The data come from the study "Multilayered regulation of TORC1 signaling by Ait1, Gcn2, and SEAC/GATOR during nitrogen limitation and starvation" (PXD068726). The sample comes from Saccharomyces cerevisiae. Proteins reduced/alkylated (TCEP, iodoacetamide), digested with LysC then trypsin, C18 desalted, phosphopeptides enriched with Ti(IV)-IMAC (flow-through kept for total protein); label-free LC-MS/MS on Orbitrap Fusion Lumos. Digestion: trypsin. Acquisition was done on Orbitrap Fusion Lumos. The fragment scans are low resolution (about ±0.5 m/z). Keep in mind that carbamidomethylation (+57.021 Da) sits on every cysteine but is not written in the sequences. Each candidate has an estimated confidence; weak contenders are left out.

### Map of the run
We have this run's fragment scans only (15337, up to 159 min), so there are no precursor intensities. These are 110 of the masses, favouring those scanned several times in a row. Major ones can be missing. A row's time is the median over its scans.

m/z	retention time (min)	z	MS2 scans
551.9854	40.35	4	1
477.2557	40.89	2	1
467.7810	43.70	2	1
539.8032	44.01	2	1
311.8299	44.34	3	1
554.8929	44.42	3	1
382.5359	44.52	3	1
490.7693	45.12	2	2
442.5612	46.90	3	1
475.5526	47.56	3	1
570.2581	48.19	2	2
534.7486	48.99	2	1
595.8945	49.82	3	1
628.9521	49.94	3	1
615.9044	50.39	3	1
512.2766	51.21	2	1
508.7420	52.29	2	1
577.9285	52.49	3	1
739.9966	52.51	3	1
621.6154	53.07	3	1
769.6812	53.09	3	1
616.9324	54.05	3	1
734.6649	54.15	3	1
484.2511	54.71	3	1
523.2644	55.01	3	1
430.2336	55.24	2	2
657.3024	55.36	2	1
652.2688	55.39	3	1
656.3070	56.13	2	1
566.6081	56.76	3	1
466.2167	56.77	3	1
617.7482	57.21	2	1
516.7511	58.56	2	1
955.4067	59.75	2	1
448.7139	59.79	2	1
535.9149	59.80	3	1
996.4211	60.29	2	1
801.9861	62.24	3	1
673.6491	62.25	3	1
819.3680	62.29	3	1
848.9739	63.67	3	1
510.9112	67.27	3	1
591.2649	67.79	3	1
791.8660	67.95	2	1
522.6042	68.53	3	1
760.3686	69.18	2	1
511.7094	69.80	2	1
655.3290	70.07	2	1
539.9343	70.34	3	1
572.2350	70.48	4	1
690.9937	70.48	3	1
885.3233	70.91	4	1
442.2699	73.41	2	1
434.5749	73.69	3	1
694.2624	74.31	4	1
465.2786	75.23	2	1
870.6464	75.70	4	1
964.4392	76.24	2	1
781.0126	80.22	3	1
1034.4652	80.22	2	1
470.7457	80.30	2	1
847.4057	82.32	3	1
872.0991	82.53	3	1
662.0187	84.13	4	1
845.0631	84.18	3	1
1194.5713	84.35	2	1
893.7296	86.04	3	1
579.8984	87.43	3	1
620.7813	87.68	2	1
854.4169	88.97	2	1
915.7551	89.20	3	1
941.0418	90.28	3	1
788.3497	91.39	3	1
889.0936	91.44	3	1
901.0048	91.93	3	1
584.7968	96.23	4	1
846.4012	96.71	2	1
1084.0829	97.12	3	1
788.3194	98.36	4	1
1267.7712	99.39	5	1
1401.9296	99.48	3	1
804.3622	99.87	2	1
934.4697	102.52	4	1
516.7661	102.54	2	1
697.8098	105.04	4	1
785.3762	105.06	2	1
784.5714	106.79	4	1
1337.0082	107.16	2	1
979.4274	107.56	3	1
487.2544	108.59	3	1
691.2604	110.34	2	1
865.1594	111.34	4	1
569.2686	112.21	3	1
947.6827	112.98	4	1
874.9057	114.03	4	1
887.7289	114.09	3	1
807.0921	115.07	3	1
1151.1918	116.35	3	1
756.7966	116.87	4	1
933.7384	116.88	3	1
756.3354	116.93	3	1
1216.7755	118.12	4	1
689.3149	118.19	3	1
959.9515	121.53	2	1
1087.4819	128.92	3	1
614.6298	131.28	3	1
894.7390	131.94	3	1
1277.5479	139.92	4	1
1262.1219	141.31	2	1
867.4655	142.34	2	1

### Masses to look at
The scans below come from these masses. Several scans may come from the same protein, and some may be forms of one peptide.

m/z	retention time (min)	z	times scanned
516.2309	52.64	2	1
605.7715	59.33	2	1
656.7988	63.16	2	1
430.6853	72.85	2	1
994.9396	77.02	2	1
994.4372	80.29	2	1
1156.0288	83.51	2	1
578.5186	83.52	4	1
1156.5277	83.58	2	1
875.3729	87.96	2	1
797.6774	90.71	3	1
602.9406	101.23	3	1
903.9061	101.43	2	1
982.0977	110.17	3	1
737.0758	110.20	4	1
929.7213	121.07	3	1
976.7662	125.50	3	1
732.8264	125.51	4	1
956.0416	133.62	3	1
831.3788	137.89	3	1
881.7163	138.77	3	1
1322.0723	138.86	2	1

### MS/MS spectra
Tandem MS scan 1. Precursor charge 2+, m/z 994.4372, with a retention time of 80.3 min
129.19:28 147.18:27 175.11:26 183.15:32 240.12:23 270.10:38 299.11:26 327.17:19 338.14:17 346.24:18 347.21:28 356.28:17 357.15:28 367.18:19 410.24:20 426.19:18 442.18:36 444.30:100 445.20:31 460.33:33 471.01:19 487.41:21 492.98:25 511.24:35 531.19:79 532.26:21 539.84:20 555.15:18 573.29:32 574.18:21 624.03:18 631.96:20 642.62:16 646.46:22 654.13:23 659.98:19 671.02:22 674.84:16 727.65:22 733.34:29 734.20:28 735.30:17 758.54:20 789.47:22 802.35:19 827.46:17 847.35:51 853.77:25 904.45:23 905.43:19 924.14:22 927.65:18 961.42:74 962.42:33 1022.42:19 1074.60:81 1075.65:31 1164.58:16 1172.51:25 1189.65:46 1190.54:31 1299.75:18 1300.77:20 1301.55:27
Likeliest peptide: LS[Phospho]SSSEQDLNNSDSPSIK, probability 45%; or LSSSS[Phospho]EQDLNNSDSPSIK, probability 25%; or LSS[Phospho]SSEQDLNNSDSPSIK, probability 15%; or LSSS[Phospho]SEQDLNNSDSPSIK, probability 10%
Same sequence; the site is what is uncertain.
Explained peaks under the best match:
mz,ion
147.18,y1
183.15,b2-H3PO4
270.10,b3-H3PO4
347.21,y3
357.15,b4-H3PO4
444.30,y4
445.20,y4 iso1
531.19,y5
532.26,y5 iso1
573.29,b6-H3PO4
646.46,y6
733.34,y7
847.35,y8
961.42,y9
962.42,y9 iso1
1074.60,y10
1075.65,y10 iso1
1172.51,y11-NH3
1189.65,y11
1190.54,y11 iso1

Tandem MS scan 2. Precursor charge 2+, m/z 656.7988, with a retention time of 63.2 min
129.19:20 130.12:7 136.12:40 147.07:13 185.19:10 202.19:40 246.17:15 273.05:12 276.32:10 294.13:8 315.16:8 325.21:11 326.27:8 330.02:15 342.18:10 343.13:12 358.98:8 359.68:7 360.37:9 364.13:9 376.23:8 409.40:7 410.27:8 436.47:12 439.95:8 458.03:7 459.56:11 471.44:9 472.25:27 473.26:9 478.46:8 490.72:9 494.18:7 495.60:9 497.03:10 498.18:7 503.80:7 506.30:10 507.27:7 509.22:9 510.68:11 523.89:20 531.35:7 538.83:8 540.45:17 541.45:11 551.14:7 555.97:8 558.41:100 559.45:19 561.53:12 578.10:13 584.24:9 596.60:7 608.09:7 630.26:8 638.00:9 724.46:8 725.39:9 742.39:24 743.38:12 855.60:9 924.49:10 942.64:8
Likeliest peptide: SNASIS[Phospho]SNPEVK, probability 50%; or SNASISS[Phospho]NPEVK, probability 45%
Same sequence; the site is what is uncertain.
Explained peaks under the best match:
mz,ion
147.07,y1
202.19,b2
246.17,y2
273.05,b3
342.18,b4-H2O
343.13,b4-NH3
472.25,y4
473.26,b5
742.39,y7-H3PO4
942.64,y9-H3PO4

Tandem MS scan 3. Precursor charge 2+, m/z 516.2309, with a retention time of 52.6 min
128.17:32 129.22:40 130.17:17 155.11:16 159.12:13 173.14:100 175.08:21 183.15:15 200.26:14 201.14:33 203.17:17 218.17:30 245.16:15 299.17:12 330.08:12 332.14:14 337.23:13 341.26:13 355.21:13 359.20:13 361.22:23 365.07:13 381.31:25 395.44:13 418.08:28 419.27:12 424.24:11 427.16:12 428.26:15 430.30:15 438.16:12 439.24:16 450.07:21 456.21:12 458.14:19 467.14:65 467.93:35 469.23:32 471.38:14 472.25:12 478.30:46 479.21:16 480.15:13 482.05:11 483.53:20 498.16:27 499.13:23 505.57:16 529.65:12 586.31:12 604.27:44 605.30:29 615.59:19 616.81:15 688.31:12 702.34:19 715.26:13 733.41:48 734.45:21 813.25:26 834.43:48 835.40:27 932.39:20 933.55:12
Likeliest peptide: VTEGS[Phospho]PYAK, probability 99%
Explained peaks:
mz,ion
129.22,y1-H2O
173.14,a2
183.15,b2-H2O
201.14,b2
218.17,y2
330.08,b3
381.31,y3
456.21,b5-H3PO4
467.14,p-H3PO4++
478.30,y4
479.21,y4 iso1
604.27,y6-H3PO4
702.34,y6
733.41,y7-H3PO4
734.45,y7-H3PO4 iso1
834.43,y8-H3PO4
835.40,y8-H3PO4 iso1
932.39,y8
933.55,y8 iso1

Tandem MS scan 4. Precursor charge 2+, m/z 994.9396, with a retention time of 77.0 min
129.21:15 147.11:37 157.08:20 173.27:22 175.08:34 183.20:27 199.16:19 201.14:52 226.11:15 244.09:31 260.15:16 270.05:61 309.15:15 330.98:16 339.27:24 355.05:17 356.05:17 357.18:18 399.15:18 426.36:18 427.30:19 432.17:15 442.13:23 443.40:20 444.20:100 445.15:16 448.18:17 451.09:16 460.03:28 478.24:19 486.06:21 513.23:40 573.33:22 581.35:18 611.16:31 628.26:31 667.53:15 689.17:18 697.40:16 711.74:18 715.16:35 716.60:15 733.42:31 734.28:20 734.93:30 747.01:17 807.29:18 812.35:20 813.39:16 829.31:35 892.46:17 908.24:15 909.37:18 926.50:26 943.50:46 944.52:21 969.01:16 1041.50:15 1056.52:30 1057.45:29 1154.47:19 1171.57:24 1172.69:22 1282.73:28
Likeliest peptide: LSSSSEQDLNNSDS[Phospho]PSIK isolated at M+1, probability 95%
Explained peaks:
mz,ion
129.21,y1-H2O
147.11,y1
173.27,a2
183.20,b2-H2O
201.14,b2
260.15,y2 or a3
270.05,b3-H2O
357.18,b4-H2O
427.30,y4-NH3
444.20,y4
445.15,y4 iso1
513.23,y5-H3PO4
573.33,b6-H2O
611.16,y5
628.26,y6-H3PO4
715.16,y7-H3PO4 or y13-H3PO4++
807.29,y14++
829.31,y8-H3PO4
909.37,y8-H2O
943.50,y9-H3PO4
944.52,y9-H3PO4 iso1
1041.50,y9
1056.52,y10-H3PO4
1154.47,y10
1171.57,y11-H3PO4
1172.69,y11-H3PO4 iso1

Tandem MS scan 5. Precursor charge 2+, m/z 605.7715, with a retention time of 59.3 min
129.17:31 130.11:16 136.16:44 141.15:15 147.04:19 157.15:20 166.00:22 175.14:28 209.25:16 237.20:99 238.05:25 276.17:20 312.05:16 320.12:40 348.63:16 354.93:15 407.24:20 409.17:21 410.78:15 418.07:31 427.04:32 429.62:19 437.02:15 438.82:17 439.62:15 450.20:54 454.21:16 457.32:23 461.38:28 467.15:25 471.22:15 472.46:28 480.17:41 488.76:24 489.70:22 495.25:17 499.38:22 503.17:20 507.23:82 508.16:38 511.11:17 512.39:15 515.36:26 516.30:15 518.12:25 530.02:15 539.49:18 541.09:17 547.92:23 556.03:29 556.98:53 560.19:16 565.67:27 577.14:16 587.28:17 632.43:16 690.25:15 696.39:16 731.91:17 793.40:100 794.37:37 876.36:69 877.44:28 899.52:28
Likeliest peptide: VHT[Phospho]PTDASFR, probability 95%
Explained peaks:
mz,ion
157.15,y1-H2O
175.14,y1
209.25,a2
237.20,b2
320.12,b3-H3PO4
409.17,y3
418.07,b3
480.17,y4
507.23,y9-H3PO4++
515.36,b4
556.98,p-H3PO4++
696.39,y6
793.40,y7
794.37,y7 iso1
876.36,y8-H3PO4
877.44,y8-H3PO4 iso1

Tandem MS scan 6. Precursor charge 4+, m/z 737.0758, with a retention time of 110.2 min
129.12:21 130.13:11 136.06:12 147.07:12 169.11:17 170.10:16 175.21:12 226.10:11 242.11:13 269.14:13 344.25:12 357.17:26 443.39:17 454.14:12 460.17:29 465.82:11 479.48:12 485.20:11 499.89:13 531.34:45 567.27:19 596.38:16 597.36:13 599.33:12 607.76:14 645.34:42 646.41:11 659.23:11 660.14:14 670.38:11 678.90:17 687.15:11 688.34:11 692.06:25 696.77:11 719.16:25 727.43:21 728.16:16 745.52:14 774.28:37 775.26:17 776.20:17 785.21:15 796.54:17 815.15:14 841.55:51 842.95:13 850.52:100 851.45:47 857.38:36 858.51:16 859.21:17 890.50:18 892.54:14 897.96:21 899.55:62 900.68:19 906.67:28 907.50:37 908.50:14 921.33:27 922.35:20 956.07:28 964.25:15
Likeliest peptide: EREEDDRLS[Phospho]EDDLDLLM[Oxidation]ENAGVER isolated at M+1, probability 99%
Explained peaks:
mz,ion
175.21,y1
269.14,b2-NH3
460.17,y4
465.82,b7++
531.34,y5
645.34,y6
646.41,y6 iso1
659.23,b5
670.38,b10++
678.90,b11-H3PO4++
774.28,b6 or y7
785.21,b12++
841.55,b13++
850.52,b14-H3PO4++
890.50,b14-H2O++
899.55,b14++
921.33,y8
922.35,y8 iso1
956.07,b15++

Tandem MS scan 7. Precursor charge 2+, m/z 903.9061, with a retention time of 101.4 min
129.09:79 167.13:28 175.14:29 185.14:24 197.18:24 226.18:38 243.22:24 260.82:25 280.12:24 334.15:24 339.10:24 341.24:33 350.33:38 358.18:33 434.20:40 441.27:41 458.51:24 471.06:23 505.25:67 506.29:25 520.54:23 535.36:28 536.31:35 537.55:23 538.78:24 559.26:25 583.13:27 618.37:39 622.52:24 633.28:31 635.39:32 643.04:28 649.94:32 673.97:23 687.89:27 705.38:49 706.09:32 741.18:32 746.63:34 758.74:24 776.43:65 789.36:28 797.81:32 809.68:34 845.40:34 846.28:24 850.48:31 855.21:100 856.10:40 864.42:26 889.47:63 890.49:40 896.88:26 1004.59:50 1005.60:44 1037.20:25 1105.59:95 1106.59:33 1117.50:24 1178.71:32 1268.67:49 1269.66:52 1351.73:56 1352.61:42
Likeliest peptide: KNDT[Phospho]YTDLASIASGRD, probability 90%; or KNDTYT[Phospho]DLASIASGRD, probability 5%
Same sequence; the site is what is uncertain.
Explained peaks under the best match:
mz,ion
226.18,b2-NH3
243.22,b2
341.24,b3-NH3
358.18,b3
434.20,y4
441.27,b4-H3PO4
505.25,y5
506.29,y5 iso1
618.37,y6
705.38,y7 or b6-H3PO4
776.43,y8
855.21,p-H3PO4++
889.47,y9
890.49,y9 iso1
1004.59,y10
1105.59,y11
1106.59,y11 iso1
1268.67,y12
1351.73,y13-H3PO4
1352.61,y13-H3PO4 iso1

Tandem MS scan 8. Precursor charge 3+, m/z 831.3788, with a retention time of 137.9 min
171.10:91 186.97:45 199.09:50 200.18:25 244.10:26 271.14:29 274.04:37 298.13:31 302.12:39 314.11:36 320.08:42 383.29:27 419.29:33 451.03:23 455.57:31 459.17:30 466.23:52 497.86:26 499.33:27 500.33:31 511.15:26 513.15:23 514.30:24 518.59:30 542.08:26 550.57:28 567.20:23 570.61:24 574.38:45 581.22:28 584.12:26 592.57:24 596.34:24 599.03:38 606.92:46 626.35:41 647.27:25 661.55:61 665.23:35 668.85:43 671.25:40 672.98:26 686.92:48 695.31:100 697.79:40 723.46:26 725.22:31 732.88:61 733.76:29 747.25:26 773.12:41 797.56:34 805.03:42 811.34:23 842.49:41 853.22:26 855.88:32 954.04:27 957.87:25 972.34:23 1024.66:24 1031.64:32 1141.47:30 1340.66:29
Likeliest peptide: VVDSLASNPGLMS[Phospho]PSNFGGDFGSR isolated at M+1, probability 70%; or VVDSLASNPGLMSPS[Phospho]NFGGDFGSR isolated at M+1, probability 20%
Same sequence; the site is what is uncertain.
Explained peaks under the best match:
mz,ion
171.10,a2
199.09,b2
244.10,y2-H2O
314.11,b3
466.23,y4
514.30,b5
581.22,y5
695.31,y7
725.22,b14++
805.03,y15++
842.49,y8
853.22,y16++
954.04,y18++
1340.66,y13-H3PO4

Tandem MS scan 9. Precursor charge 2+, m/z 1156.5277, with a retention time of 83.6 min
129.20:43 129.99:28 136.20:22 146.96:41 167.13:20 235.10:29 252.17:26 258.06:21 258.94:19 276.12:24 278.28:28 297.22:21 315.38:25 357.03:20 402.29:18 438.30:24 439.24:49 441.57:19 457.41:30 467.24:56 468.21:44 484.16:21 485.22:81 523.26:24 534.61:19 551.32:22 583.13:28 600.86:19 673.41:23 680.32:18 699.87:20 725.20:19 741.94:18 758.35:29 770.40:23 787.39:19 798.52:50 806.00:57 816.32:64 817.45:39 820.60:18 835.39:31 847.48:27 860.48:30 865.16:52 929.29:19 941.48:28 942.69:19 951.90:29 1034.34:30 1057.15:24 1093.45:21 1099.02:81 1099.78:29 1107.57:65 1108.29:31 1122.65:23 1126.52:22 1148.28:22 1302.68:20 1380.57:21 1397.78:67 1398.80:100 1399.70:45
Likeliest peptide: KGEST[Phospho]PPHPPENLSSSFYEK isolated at M+1, probability 80%; or KGES[Phospho]TPPHPPENLSSSFYEK isolated at M+1, probability 10%
Same sequence; the site is what is uncertain.
Explained peaks under the best match:
mz,ion
136.20,Imm-Y
146.96,y1
258.06,y2-H2O
276.12,y2
297.22,b3-H2O
402.29,b4
439.24,y3
485.22,b5-H3PO4
583.13,b5
673.41,y5
680.32,b6
816.32,b8-H3PO4 or y14++
847.48,y7
865.16,y15++
1034.34,b19-H3PO4++
1108.29,b10
1380.57,y12-NH3
1397.78,y12

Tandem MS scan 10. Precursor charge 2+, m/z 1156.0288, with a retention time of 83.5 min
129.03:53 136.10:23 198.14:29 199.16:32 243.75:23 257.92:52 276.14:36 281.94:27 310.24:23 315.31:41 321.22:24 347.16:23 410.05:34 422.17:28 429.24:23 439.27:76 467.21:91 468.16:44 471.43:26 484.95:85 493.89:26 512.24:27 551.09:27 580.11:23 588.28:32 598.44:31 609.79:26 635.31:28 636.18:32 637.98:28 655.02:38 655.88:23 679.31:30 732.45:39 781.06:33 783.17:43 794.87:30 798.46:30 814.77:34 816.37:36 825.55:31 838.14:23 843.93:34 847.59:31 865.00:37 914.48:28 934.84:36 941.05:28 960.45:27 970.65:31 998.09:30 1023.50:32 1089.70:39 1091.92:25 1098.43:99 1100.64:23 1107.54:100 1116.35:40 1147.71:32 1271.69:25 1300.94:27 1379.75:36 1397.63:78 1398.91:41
Likeliest peptide: KGEST[Phospho]PPHPPENLSSSFYEK, probability 60%; or KGES[Phospho]TPPHPPENLSSSFYEK, probability 40%
Same sequence; the site is what is uncertain.
Explained peaks under the best match:
mz,ion
129.03,y1-H2O
136.10,Imm-Y
276.14,y2
315.31,b3
422.17,y3-NH3
439.27,y3
679.31,b7-H3PO4
814.77,b16-H3PO4++
816.37,b8-H3PO4 or y14++
847.59,y7
865.00,y15++
914.48,b8
960.45,y8
1091.92,y19++
1397.63,y12

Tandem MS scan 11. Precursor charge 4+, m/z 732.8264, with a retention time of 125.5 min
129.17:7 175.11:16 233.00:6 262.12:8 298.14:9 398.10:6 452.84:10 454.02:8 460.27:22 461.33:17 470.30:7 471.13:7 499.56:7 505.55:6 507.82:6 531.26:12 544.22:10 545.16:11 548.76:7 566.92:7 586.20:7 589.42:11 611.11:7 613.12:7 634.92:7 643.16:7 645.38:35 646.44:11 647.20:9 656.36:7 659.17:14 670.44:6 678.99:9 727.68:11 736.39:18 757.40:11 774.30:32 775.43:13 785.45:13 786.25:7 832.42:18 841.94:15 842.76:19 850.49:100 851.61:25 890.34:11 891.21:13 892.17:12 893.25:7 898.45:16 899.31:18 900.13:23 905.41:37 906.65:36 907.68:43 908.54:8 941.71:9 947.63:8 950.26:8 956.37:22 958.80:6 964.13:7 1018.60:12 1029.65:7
Likeliest peptide: EREEDDRLS[Phospho]EDDLDLLMENAGVER, probability 99%
Explained peaks:
mz,ion
175.11,y1
398.10,b3-NH3
460.27,y4
531.26,y5
544.22,b4
645.38,y6
646.44,y6 iso1
659.17,b5
670.44,b10++
678.99,b11-H3PO4++
736.39,b12-H3PO4++
774.30,b6 or y7
785.45,b12++
841.94,b13++
850.49,b14-H3PO4++
890.34,b14-H2O++
899.31,b14++
905.41,y8
956.37,b15++
1018.60,y9

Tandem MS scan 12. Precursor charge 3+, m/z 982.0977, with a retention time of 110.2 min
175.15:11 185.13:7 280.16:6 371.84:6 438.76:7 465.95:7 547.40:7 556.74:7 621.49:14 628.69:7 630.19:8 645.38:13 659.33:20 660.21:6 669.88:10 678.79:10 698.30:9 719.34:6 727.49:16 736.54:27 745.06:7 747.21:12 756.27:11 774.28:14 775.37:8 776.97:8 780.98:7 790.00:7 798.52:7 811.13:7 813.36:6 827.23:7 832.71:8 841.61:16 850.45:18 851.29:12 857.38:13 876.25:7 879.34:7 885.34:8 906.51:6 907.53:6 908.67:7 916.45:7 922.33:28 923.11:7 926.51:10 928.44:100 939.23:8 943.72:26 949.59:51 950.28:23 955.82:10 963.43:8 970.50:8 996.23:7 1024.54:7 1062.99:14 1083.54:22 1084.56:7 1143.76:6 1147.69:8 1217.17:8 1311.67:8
Compared with scan 11, the neutral mass is about 15.99 Da heavier. The peaks in common include that scan's b5, y1 and y6.
Likeliest peptide: EREEDDRLS[Phospho]EDDLDLLM[Oxidation]ENAGVER, probability 99%
Explained peaks:
mz,ion
175.15,y1
465.95,b7++
556.74,b9-H3PO4++
621.49,b10-H3PO4++
645.38,y6
659.33,b5
660.21,b5 iso1
678.79,b11-H3PO4++
736.54,b12-H3PO4++
756.27,b6-H2O
774.28,b6
775.37,b6 iso1
850.45,b14-H3PO4++
939.23,y23+++
949.59,p-H3PO4+++
955.82,b15++
963.43,b16-H3PO4++
1143.76,y19++
1147.69,y10

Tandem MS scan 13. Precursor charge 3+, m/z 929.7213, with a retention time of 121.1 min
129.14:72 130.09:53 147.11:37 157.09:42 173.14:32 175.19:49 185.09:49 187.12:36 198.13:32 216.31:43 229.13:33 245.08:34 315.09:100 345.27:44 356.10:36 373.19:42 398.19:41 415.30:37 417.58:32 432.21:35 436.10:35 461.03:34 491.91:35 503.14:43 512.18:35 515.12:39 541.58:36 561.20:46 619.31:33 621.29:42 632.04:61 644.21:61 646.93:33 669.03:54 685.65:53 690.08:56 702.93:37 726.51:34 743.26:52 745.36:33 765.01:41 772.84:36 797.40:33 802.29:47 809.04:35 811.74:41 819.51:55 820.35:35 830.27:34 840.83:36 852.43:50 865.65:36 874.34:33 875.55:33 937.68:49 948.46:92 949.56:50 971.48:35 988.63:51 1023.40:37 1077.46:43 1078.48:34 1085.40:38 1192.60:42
Likeliest peptide: QDS[Phospho]TSKLEDFFSEDEEEEESGLR isolated at M+1, probability 35%; or QDSTS[Phospho]KLEDFFSEDEEEEESGLR isolated at M+1, probability 35%; or QDST[Phospho]SKLEDFFSEDEEEEESGLR isolated at M+1, probability 15%; or QDSTSKLEDFFS[Phospho]EDEEEEESGLR isolated at M+1, probability 10%
Same sequence; the site is what is uncertain.
Explained peaks under the best match:
mz,ion
175.19,y1
345.27,y3
432.21,y4
512.18,b4
561.20,y5
819.51,y7
820.35,y7 iso1
948.46,y8
949.56,y8 iso1
1077.46,y9
1078.48,y9 iso1
1192.60,y10

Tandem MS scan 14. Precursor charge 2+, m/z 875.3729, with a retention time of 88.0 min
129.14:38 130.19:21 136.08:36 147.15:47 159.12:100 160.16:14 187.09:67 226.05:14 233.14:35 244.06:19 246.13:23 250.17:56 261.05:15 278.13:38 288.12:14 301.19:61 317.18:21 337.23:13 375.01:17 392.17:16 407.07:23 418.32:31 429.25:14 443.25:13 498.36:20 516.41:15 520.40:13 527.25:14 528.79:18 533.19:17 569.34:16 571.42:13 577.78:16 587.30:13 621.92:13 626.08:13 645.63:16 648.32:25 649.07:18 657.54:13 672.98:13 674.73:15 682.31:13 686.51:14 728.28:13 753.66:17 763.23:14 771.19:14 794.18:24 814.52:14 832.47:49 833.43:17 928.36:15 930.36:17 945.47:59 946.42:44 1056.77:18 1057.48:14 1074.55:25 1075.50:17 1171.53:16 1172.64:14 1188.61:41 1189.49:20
Likeliest peptide: SVNYNELS[Phospho]DDDTAVK, probability 99%
Explained peaks:
mz,ion
129.14,y1-H2O
136.08,Imm-Y
147.15,y1
159.12,a2
187.09,b2
246.13,y2
301.19,b3
317.18,y3
418.32,y4
533.19,y5
648.32,y6
763.23,y7
832.47,y8-H3PO4
833.43,y8-H3PO4 iso1
930.36,y8
945.47,y9-H3PO4
946.42,y9-H3PO4 iso1
1074.55,y10-H3PO4
1075.50,y10-H3PO4 iso1
1188.61,y11-H3PO4
1189.49,y11-H3PO4 iso1

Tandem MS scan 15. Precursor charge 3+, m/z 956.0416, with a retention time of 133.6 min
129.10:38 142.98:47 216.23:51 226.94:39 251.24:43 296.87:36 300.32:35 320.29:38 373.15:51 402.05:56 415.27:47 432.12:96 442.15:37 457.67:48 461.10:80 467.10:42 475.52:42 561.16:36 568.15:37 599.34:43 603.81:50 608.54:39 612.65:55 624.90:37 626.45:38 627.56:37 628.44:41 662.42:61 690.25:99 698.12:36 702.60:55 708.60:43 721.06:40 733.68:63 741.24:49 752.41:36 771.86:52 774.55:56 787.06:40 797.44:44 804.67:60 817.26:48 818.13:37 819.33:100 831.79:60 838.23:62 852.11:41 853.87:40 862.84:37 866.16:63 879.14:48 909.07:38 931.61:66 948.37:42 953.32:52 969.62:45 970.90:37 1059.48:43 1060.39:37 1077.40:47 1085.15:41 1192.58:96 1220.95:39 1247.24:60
Likeliest peptide: QDS[Phospho]TS[Phospho]KLEDFFSEDEEEEESGLR, probability 30%; or QDST[Phospho]S[Phospho]KLEDFFSEDEEEEESGLR, probability 20%; or QDS[Phospho]T[Phospho]SKLEDFFSEDEEEEESGLR, probability 20%; or QDS[Phospho]TSKLEDFFS[Phospho]EDEEEEESGLR, probability 10%
Same sequence; the site is what is uncertain.
Explained peaks under the best match:
mz,ion
432.12,y4
561.16,y5
690.25,y6
819.33,y7
838.23,b13++
852.11,y14++
948.37,y8
1077.40,y9
1192.58,y10

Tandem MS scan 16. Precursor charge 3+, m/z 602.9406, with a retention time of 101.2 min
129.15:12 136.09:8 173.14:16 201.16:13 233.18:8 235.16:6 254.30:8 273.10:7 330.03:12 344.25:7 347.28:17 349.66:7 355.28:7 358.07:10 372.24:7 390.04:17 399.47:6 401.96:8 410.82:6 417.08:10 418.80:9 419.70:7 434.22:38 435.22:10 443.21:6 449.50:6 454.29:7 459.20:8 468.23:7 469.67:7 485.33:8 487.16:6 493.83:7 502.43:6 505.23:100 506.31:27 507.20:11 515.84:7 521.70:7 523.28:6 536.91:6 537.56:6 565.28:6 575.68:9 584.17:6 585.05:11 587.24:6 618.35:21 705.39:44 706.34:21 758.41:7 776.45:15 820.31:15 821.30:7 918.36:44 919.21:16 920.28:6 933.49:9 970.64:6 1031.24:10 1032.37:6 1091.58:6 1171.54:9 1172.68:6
The same neutral mass as scan 7, in a different charge state and at about the same time. A modification may sit on another residue here, which would move the fragments between the two sites. Recurring here: that scan's b3, y4, y5, y6 and y8.
Likeliest peptide: KNDTYT[Phospho]DLASIASGRD, probability 55%; or KNDT[Phospho]YTDLASIASGRD, probability 40%
Same sequence; the site is what is uncertain.
Explained peaks under the best match:
mz,ion
136.09,Imm-Y
273.10,y2-NH3
347.28,y3
358.07,b3
410.82,b7-H3PO4++
434.22,y4
435.22,y4 iso1
459.20,b4
487.16,y5-H2O
493.83,y10-H2O++
505.23,y5
506.31,y5 iso1
618.35,y6
705.39,y7
706.34,y7 iso1
758.41,y8-H2O
776.45,y8
820.31,b7-H3PO4
821.30,b7-H3PO4 iso1
918.36,b7
919.21,b7 iso1
933.49,b8-H3PO4
1091.58,b10-H3PO4
1171.54,b10-H2O
1172.68,b10-H2O iso1

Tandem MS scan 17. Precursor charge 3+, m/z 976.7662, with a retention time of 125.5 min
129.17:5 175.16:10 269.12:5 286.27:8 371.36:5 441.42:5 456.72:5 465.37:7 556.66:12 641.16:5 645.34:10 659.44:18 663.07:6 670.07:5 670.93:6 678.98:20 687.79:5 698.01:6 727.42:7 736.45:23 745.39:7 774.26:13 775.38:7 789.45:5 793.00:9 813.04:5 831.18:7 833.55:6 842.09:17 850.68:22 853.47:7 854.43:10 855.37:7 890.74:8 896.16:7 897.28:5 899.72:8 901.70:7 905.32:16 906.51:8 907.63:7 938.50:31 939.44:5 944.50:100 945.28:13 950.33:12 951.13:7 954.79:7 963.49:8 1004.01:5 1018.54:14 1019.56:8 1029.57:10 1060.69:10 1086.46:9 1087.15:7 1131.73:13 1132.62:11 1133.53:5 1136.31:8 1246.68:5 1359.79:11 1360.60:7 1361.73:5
The same neutral mass as scan 11, in a different charge state and at about the same time. Shared peaks include that scan's b5, b13++, b14++, y1, y6, y8 and y9.
Likeliest peptide: EREEDDRLS[Phospho]EDDLDLLMENAGVER, probability 99%
Explained peaks:
mz,ion
175.16,y1
269.12,b2-NH3
286.27,b2
556.66,b9-H3PO4++
645.34,y6
659.44,b5
678.98,b11-H3PO4++
736.45,b12-H3PO4++
774.26,b6 or y7
793.00,b13-H3PO4++
842.09,b13++
850.68,b14-H3PO4++
899.72,b14++
905.32,y8
906.51,y8 iso1
944.50,p-H3PO4+++
963.49,b16-H3PO4++
1018.54,y9
1019.56,y9 iso1
1086.46,y19-H3PO4++
1131.73,y10
1132.62,y10 iso1
1246.68,y11
1359.79,y12
1360.60,y12 iso1

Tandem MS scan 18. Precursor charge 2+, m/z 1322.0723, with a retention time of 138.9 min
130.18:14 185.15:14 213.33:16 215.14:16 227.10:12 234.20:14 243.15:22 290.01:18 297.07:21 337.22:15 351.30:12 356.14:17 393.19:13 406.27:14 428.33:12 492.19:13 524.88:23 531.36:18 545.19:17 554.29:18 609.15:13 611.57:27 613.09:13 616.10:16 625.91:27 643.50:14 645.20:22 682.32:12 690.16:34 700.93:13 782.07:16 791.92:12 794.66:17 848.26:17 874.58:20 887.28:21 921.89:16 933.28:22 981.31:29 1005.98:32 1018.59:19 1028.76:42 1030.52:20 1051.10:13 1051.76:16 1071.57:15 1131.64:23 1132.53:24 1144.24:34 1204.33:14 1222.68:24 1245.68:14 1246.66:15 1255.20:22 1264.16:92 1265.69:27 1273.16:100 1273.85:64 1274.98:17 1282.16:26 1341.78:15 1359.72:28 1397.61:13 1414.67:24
Compared with scan 17, the neutral mass is about 285.15 Da lighter. Shared peaks include scan 17's y9, y10, y11 and y12.
Likeliest peptide: EEDDRLS[Phospho]EDDLDLLMENAGVER, probability 90%
Explained peaks:
mz,ion
356.14,b3-H2O
531.36,y5
645.20,b5 or y6
1018.59,y9
1071.57,b9-H3PO4
1131.64,y10
1144.24,y20-H3PO4++
1246.66,y11
1273.16,p-H3PO4++
1359.72,y12
1397.61,b11
1414.67,b12-H3PO4

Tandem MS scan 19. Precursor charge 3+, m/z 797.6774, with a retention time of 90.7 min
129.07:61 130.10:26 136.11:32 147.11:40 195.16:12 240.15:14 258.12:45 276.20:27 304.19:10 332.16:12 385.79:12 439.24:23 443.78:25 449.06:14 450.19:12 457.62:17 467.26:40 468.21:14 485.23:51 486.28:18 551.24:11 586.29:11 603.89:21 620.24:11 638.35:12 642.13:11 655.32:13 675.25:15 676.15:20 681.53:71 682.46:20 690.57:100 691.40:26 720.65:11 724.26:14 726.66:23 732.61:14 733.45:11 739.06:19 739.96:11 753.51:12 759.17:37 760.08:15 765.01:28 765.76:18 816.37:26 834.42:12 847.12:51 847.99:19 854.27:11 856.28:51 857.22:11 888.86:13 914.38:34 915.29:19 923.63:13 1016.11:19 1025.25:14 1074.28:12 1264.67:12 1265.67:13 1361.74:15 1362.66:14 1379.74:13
Likeliest peptide: KGEST[Phospho]PPHPPENLSSS[Phospho]FYEK, probability 20%; or KGEST[Phospho]PPHPPENLS[Phospho]SSFYEK, probability 20%; or KGEST[Phospho]PPHPPENLSS[Phospho]SFYEK, probability 15%; or KGES[Phospho]TPPHPPENLSSS[Phospho]FYEK, probability 15%
Same sequence; the site is what is uncertain.
Explained peaks under the best match:
mz,ion
129.07,y1-H2O
136.11,Imm-Y
147.11,y1
258.12,y2-H2O
276.20,y2
439.24,y3
457.62,b8++ or b9-H3PO4++
485.23,b5-H3PO4
486.28,b5-H3PO4 iso1
586.29,y4
603.89,y15+++
642.13,y10++ or y11-H3PO4++
655.32,y5-H3PO4
676.15,b12++
690.57,y12-H3PO4++ or y11++
753.51,y5
759.17,y13-H3PO4++ or b7-H2O
765.01,p-H3PO4+++
816.37,b8-H3PO4
856.28,y14++
914.38,b8
915.29,b8 iso1
1074.28,b19-H3PO4++
1379.74,y12-H3PO4

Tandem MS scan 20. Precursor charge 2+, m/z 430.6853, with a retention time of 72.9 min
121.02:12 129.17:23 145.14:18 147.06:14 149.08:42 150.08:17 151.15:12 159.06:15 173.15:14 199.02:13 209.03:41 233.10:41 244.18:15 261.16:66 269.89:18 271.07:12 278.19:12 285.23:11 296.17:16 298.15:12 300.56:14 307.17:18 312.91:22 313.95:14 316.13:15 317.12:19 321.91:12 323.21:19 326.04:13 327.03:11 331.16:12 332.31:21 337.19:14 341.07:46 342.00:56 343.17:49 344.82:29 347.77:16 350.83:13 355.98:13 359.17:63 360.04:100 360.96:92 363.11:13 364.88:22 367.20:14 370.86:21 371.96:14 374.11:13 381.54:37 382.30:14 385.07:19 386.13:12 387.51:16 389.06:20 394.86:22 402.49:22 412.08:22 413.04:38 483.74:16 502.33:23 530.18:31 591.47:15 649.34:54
Likeliest peptide: IFS[Phospho]GDNK, probability 85%
Explained peaks:
mz,ion
147.06,y1
233.10,a2
261.16,y2 or b2
381.54,p-H3PO4++
502.33,y5-H3PO4 or b5-H3PO4
649.34,y6-H3PO4

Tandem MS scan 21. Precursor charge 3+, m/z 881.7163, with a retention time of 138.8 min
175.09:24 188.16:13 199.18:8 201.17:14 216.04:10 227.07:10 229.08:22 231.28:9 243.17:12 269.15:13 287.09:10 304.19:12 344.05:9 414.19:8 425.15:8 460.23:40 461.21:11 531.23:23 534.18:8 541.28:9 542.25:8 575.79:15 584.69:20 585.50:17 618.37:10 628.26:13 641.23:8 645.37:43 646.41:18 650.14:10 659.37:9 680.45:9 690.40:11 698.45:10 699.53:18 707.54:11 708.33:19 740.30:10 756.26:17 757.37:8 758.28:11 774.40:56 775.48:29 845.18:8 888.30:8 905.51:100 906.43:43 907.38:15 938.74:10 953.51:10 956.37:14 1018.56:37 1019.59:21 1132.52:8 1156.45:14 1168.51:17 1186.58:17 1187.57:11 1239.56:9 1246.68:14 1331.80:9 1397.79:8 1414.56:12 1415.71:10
Same neutral mass as scan 18, at another charge and at about the same time. The peaks in common include that scan's y5, y9 and y11.
Likeliest peptide: EEDDRLS[Phospho]EDDLDLLMENAGVER, probability 98%
Explained peaks:
mz,ion
175.09,y1
287.09,y2-NH3
304.19,y2
414.19,b7-H3PO4++
460.23,y4
461.21,y4 iso1
531.23,y5
628.26,b5-NH3 or y6-NH3
645.37,y6
646.41,y6 iso1
680.45,y12++
690.40,b11-H2O++
699.53,b11++
740.30,b6-H2O
758.28,b6
774.40,y7
775.48,y7 iso1
905.51,y8
906.43,y8 iso1
956.37,b8-H3PO4
1018.56,y9
1019.59,y9 iso1
1246.68,y11
1414.56,b12-H3PO4
1415.71,b12-H3PO4 iso1

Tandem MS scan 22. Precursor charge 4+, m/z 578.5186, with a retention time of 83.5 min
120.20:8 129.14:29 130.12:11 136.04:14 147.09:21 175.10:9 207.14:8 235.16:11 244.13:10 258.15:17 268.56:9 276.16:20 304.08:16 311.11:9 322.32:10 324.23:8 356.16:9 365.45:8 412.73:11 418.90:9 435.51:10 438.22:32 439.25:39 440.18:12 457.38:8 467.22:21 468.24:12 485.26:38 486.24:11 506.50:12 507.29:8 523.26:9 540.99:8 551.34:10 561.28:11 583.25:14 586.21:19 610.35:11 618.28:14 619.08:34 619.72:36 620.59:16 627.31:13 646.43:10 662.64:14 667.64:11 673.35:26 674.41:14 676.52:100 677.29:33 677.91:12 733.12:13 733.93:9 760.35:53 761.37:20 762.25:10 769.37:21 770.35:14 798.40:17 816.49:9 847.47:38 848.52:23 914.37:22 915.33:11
Likeliest peptide: KGES[Phospho]TPPHPPENLSSSFYEK, probability 50%; or KGEST[Phospho]PPHPPENLSSSFYEK, probability 50%
Same sequence; the site is what is uncertain.
Explained peaks under the best match:
mz,ion
120.20,Imm-F
129.14,y1-H2O
136.04,Imm-Y
147.09,y1
258.15,y2-H2O
276.16,y2
439.25,y3
440.18,y3 iso1
457.38,b9-H3PO4++
485.26,b5-H3PO4
486.24,b5-H3PO4 iso1
583.25,b5
586.21,y4
619.72,b11++
627.31,b12-H3PO4++
673.35,y5
674.41,y5 iso1
676.52,b12++
733.12,b13++
760.35,y6
761.37,y6 iso1
816.49,y14++ or b8-H3PO4
847.47,y7
848.52,y7 iso1
914.37,b8
915.33,b8 iso1

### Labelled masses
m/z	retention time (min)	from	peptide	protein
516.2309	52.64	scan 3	VTEGS[Phospho]PYAK	CAF120
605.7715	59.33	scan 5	VHT[Phospho]PTDASFR	CAF120
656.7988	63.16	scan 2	SNASIS[Phospho]SNPEVK (site uncertain)	SHS1
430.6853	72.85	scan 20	IFS[Phospho]GDNK	CAF120
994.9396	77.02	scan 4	LSSSSEQDLNNSDS[Phospho]PSIK isolated at M+1	CAF120
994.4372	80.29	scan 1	LS[Phospho]SSSEQDLNNSDSPSIK (site uncertain)	CAF120
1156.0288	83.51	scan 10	KGEST[Phospho]PPHPPENLSSSFYEK (site uncertain)	HOM3
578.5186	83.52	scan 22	KGES[Phospho]TPPHPPENLSSSFYEK (site uncertain)	HOM3
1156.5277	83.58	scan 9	KGEST[Phospho]PPHPPENLSSSFYEK isolated at M+1 (site uncertain)	HOM3
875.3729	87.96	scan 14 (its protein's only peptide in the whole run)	SVNYNELS[Phospho]DDDTAVK	RAD16 (rests on one peptide)
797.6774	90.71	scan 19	KGEST[Phospho]PPHPPENLSSS[Phospho]FYEK (only a guess)	HOM3, if the peptide is right
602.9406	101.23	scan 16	KNDTYT[Phospho]DLASIASGRD (site uncertain)	SHS1
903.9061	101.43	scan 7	KNDT[Phospho]YTDLASIASGRD (site uncertain)	SHS1
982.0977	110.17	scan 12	EREEDDRLS[Phospho]EDDLDLLM[Oxidation]ENAGVER	SPT6
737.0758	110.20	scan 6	EREEDDRLS[Phospho]EDDLDLLM[Oxidation]ENAGVER isolated at M+1	SPT6
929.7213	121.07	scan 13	QDS[Phospho]TSKLEDFFSEDEEEEESGLR isolated at M+1 (site uncertain)	SPT6
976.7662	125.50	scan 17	EREEDDRLS[Phospho]EDDLDLLMENAGVER	SPT6
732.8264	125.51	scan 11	EREEDDRLS[Phospho]EDDLDLLMENAGVER	SPT6
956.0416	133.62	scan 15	QDS[Phospho]TS[Phospho]KLEDFFSEDEEEEESGLR (only a guess)	SPT6, if the peptide is right
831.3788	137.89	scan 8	VVDSLASNPGLMS[Phospho]PSNFGGDFGSR isolated at M+1 (site uncertain)	CAF120
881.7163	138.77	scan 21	EEDDRLS[Phospho]EDDLDLLMENAGVER	SPT6
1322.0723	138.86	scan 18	EEDDRLS[Phospho]EDDLDLLMENAGVER	SPT6

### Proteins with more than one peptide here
- Scans 1, 3, 4, 5, 8 and 20: 5 peptides of CCR4-NOT transcriptional complex subunit CAF120 (CAF120, P53836). These scans cover residues 3-33, 490-507, 522-531 and 534-542 of its 1060 residues.
- Scans 2, 7 and 16: 2 peptides of Seventh homolog of septin 1 (SHS1, Q07657). These scans cover residues 58-69 and 536-551 of its 551 residues.
- Scans 6, 11, 12, 13, 17, 18 and 21: 3 peptides of Transcription elongation factor SPT6 (SPT6, P23615). These scans cover residues 86-109 and 144-166 of its 1451 residues. Scan 15 may belong here too.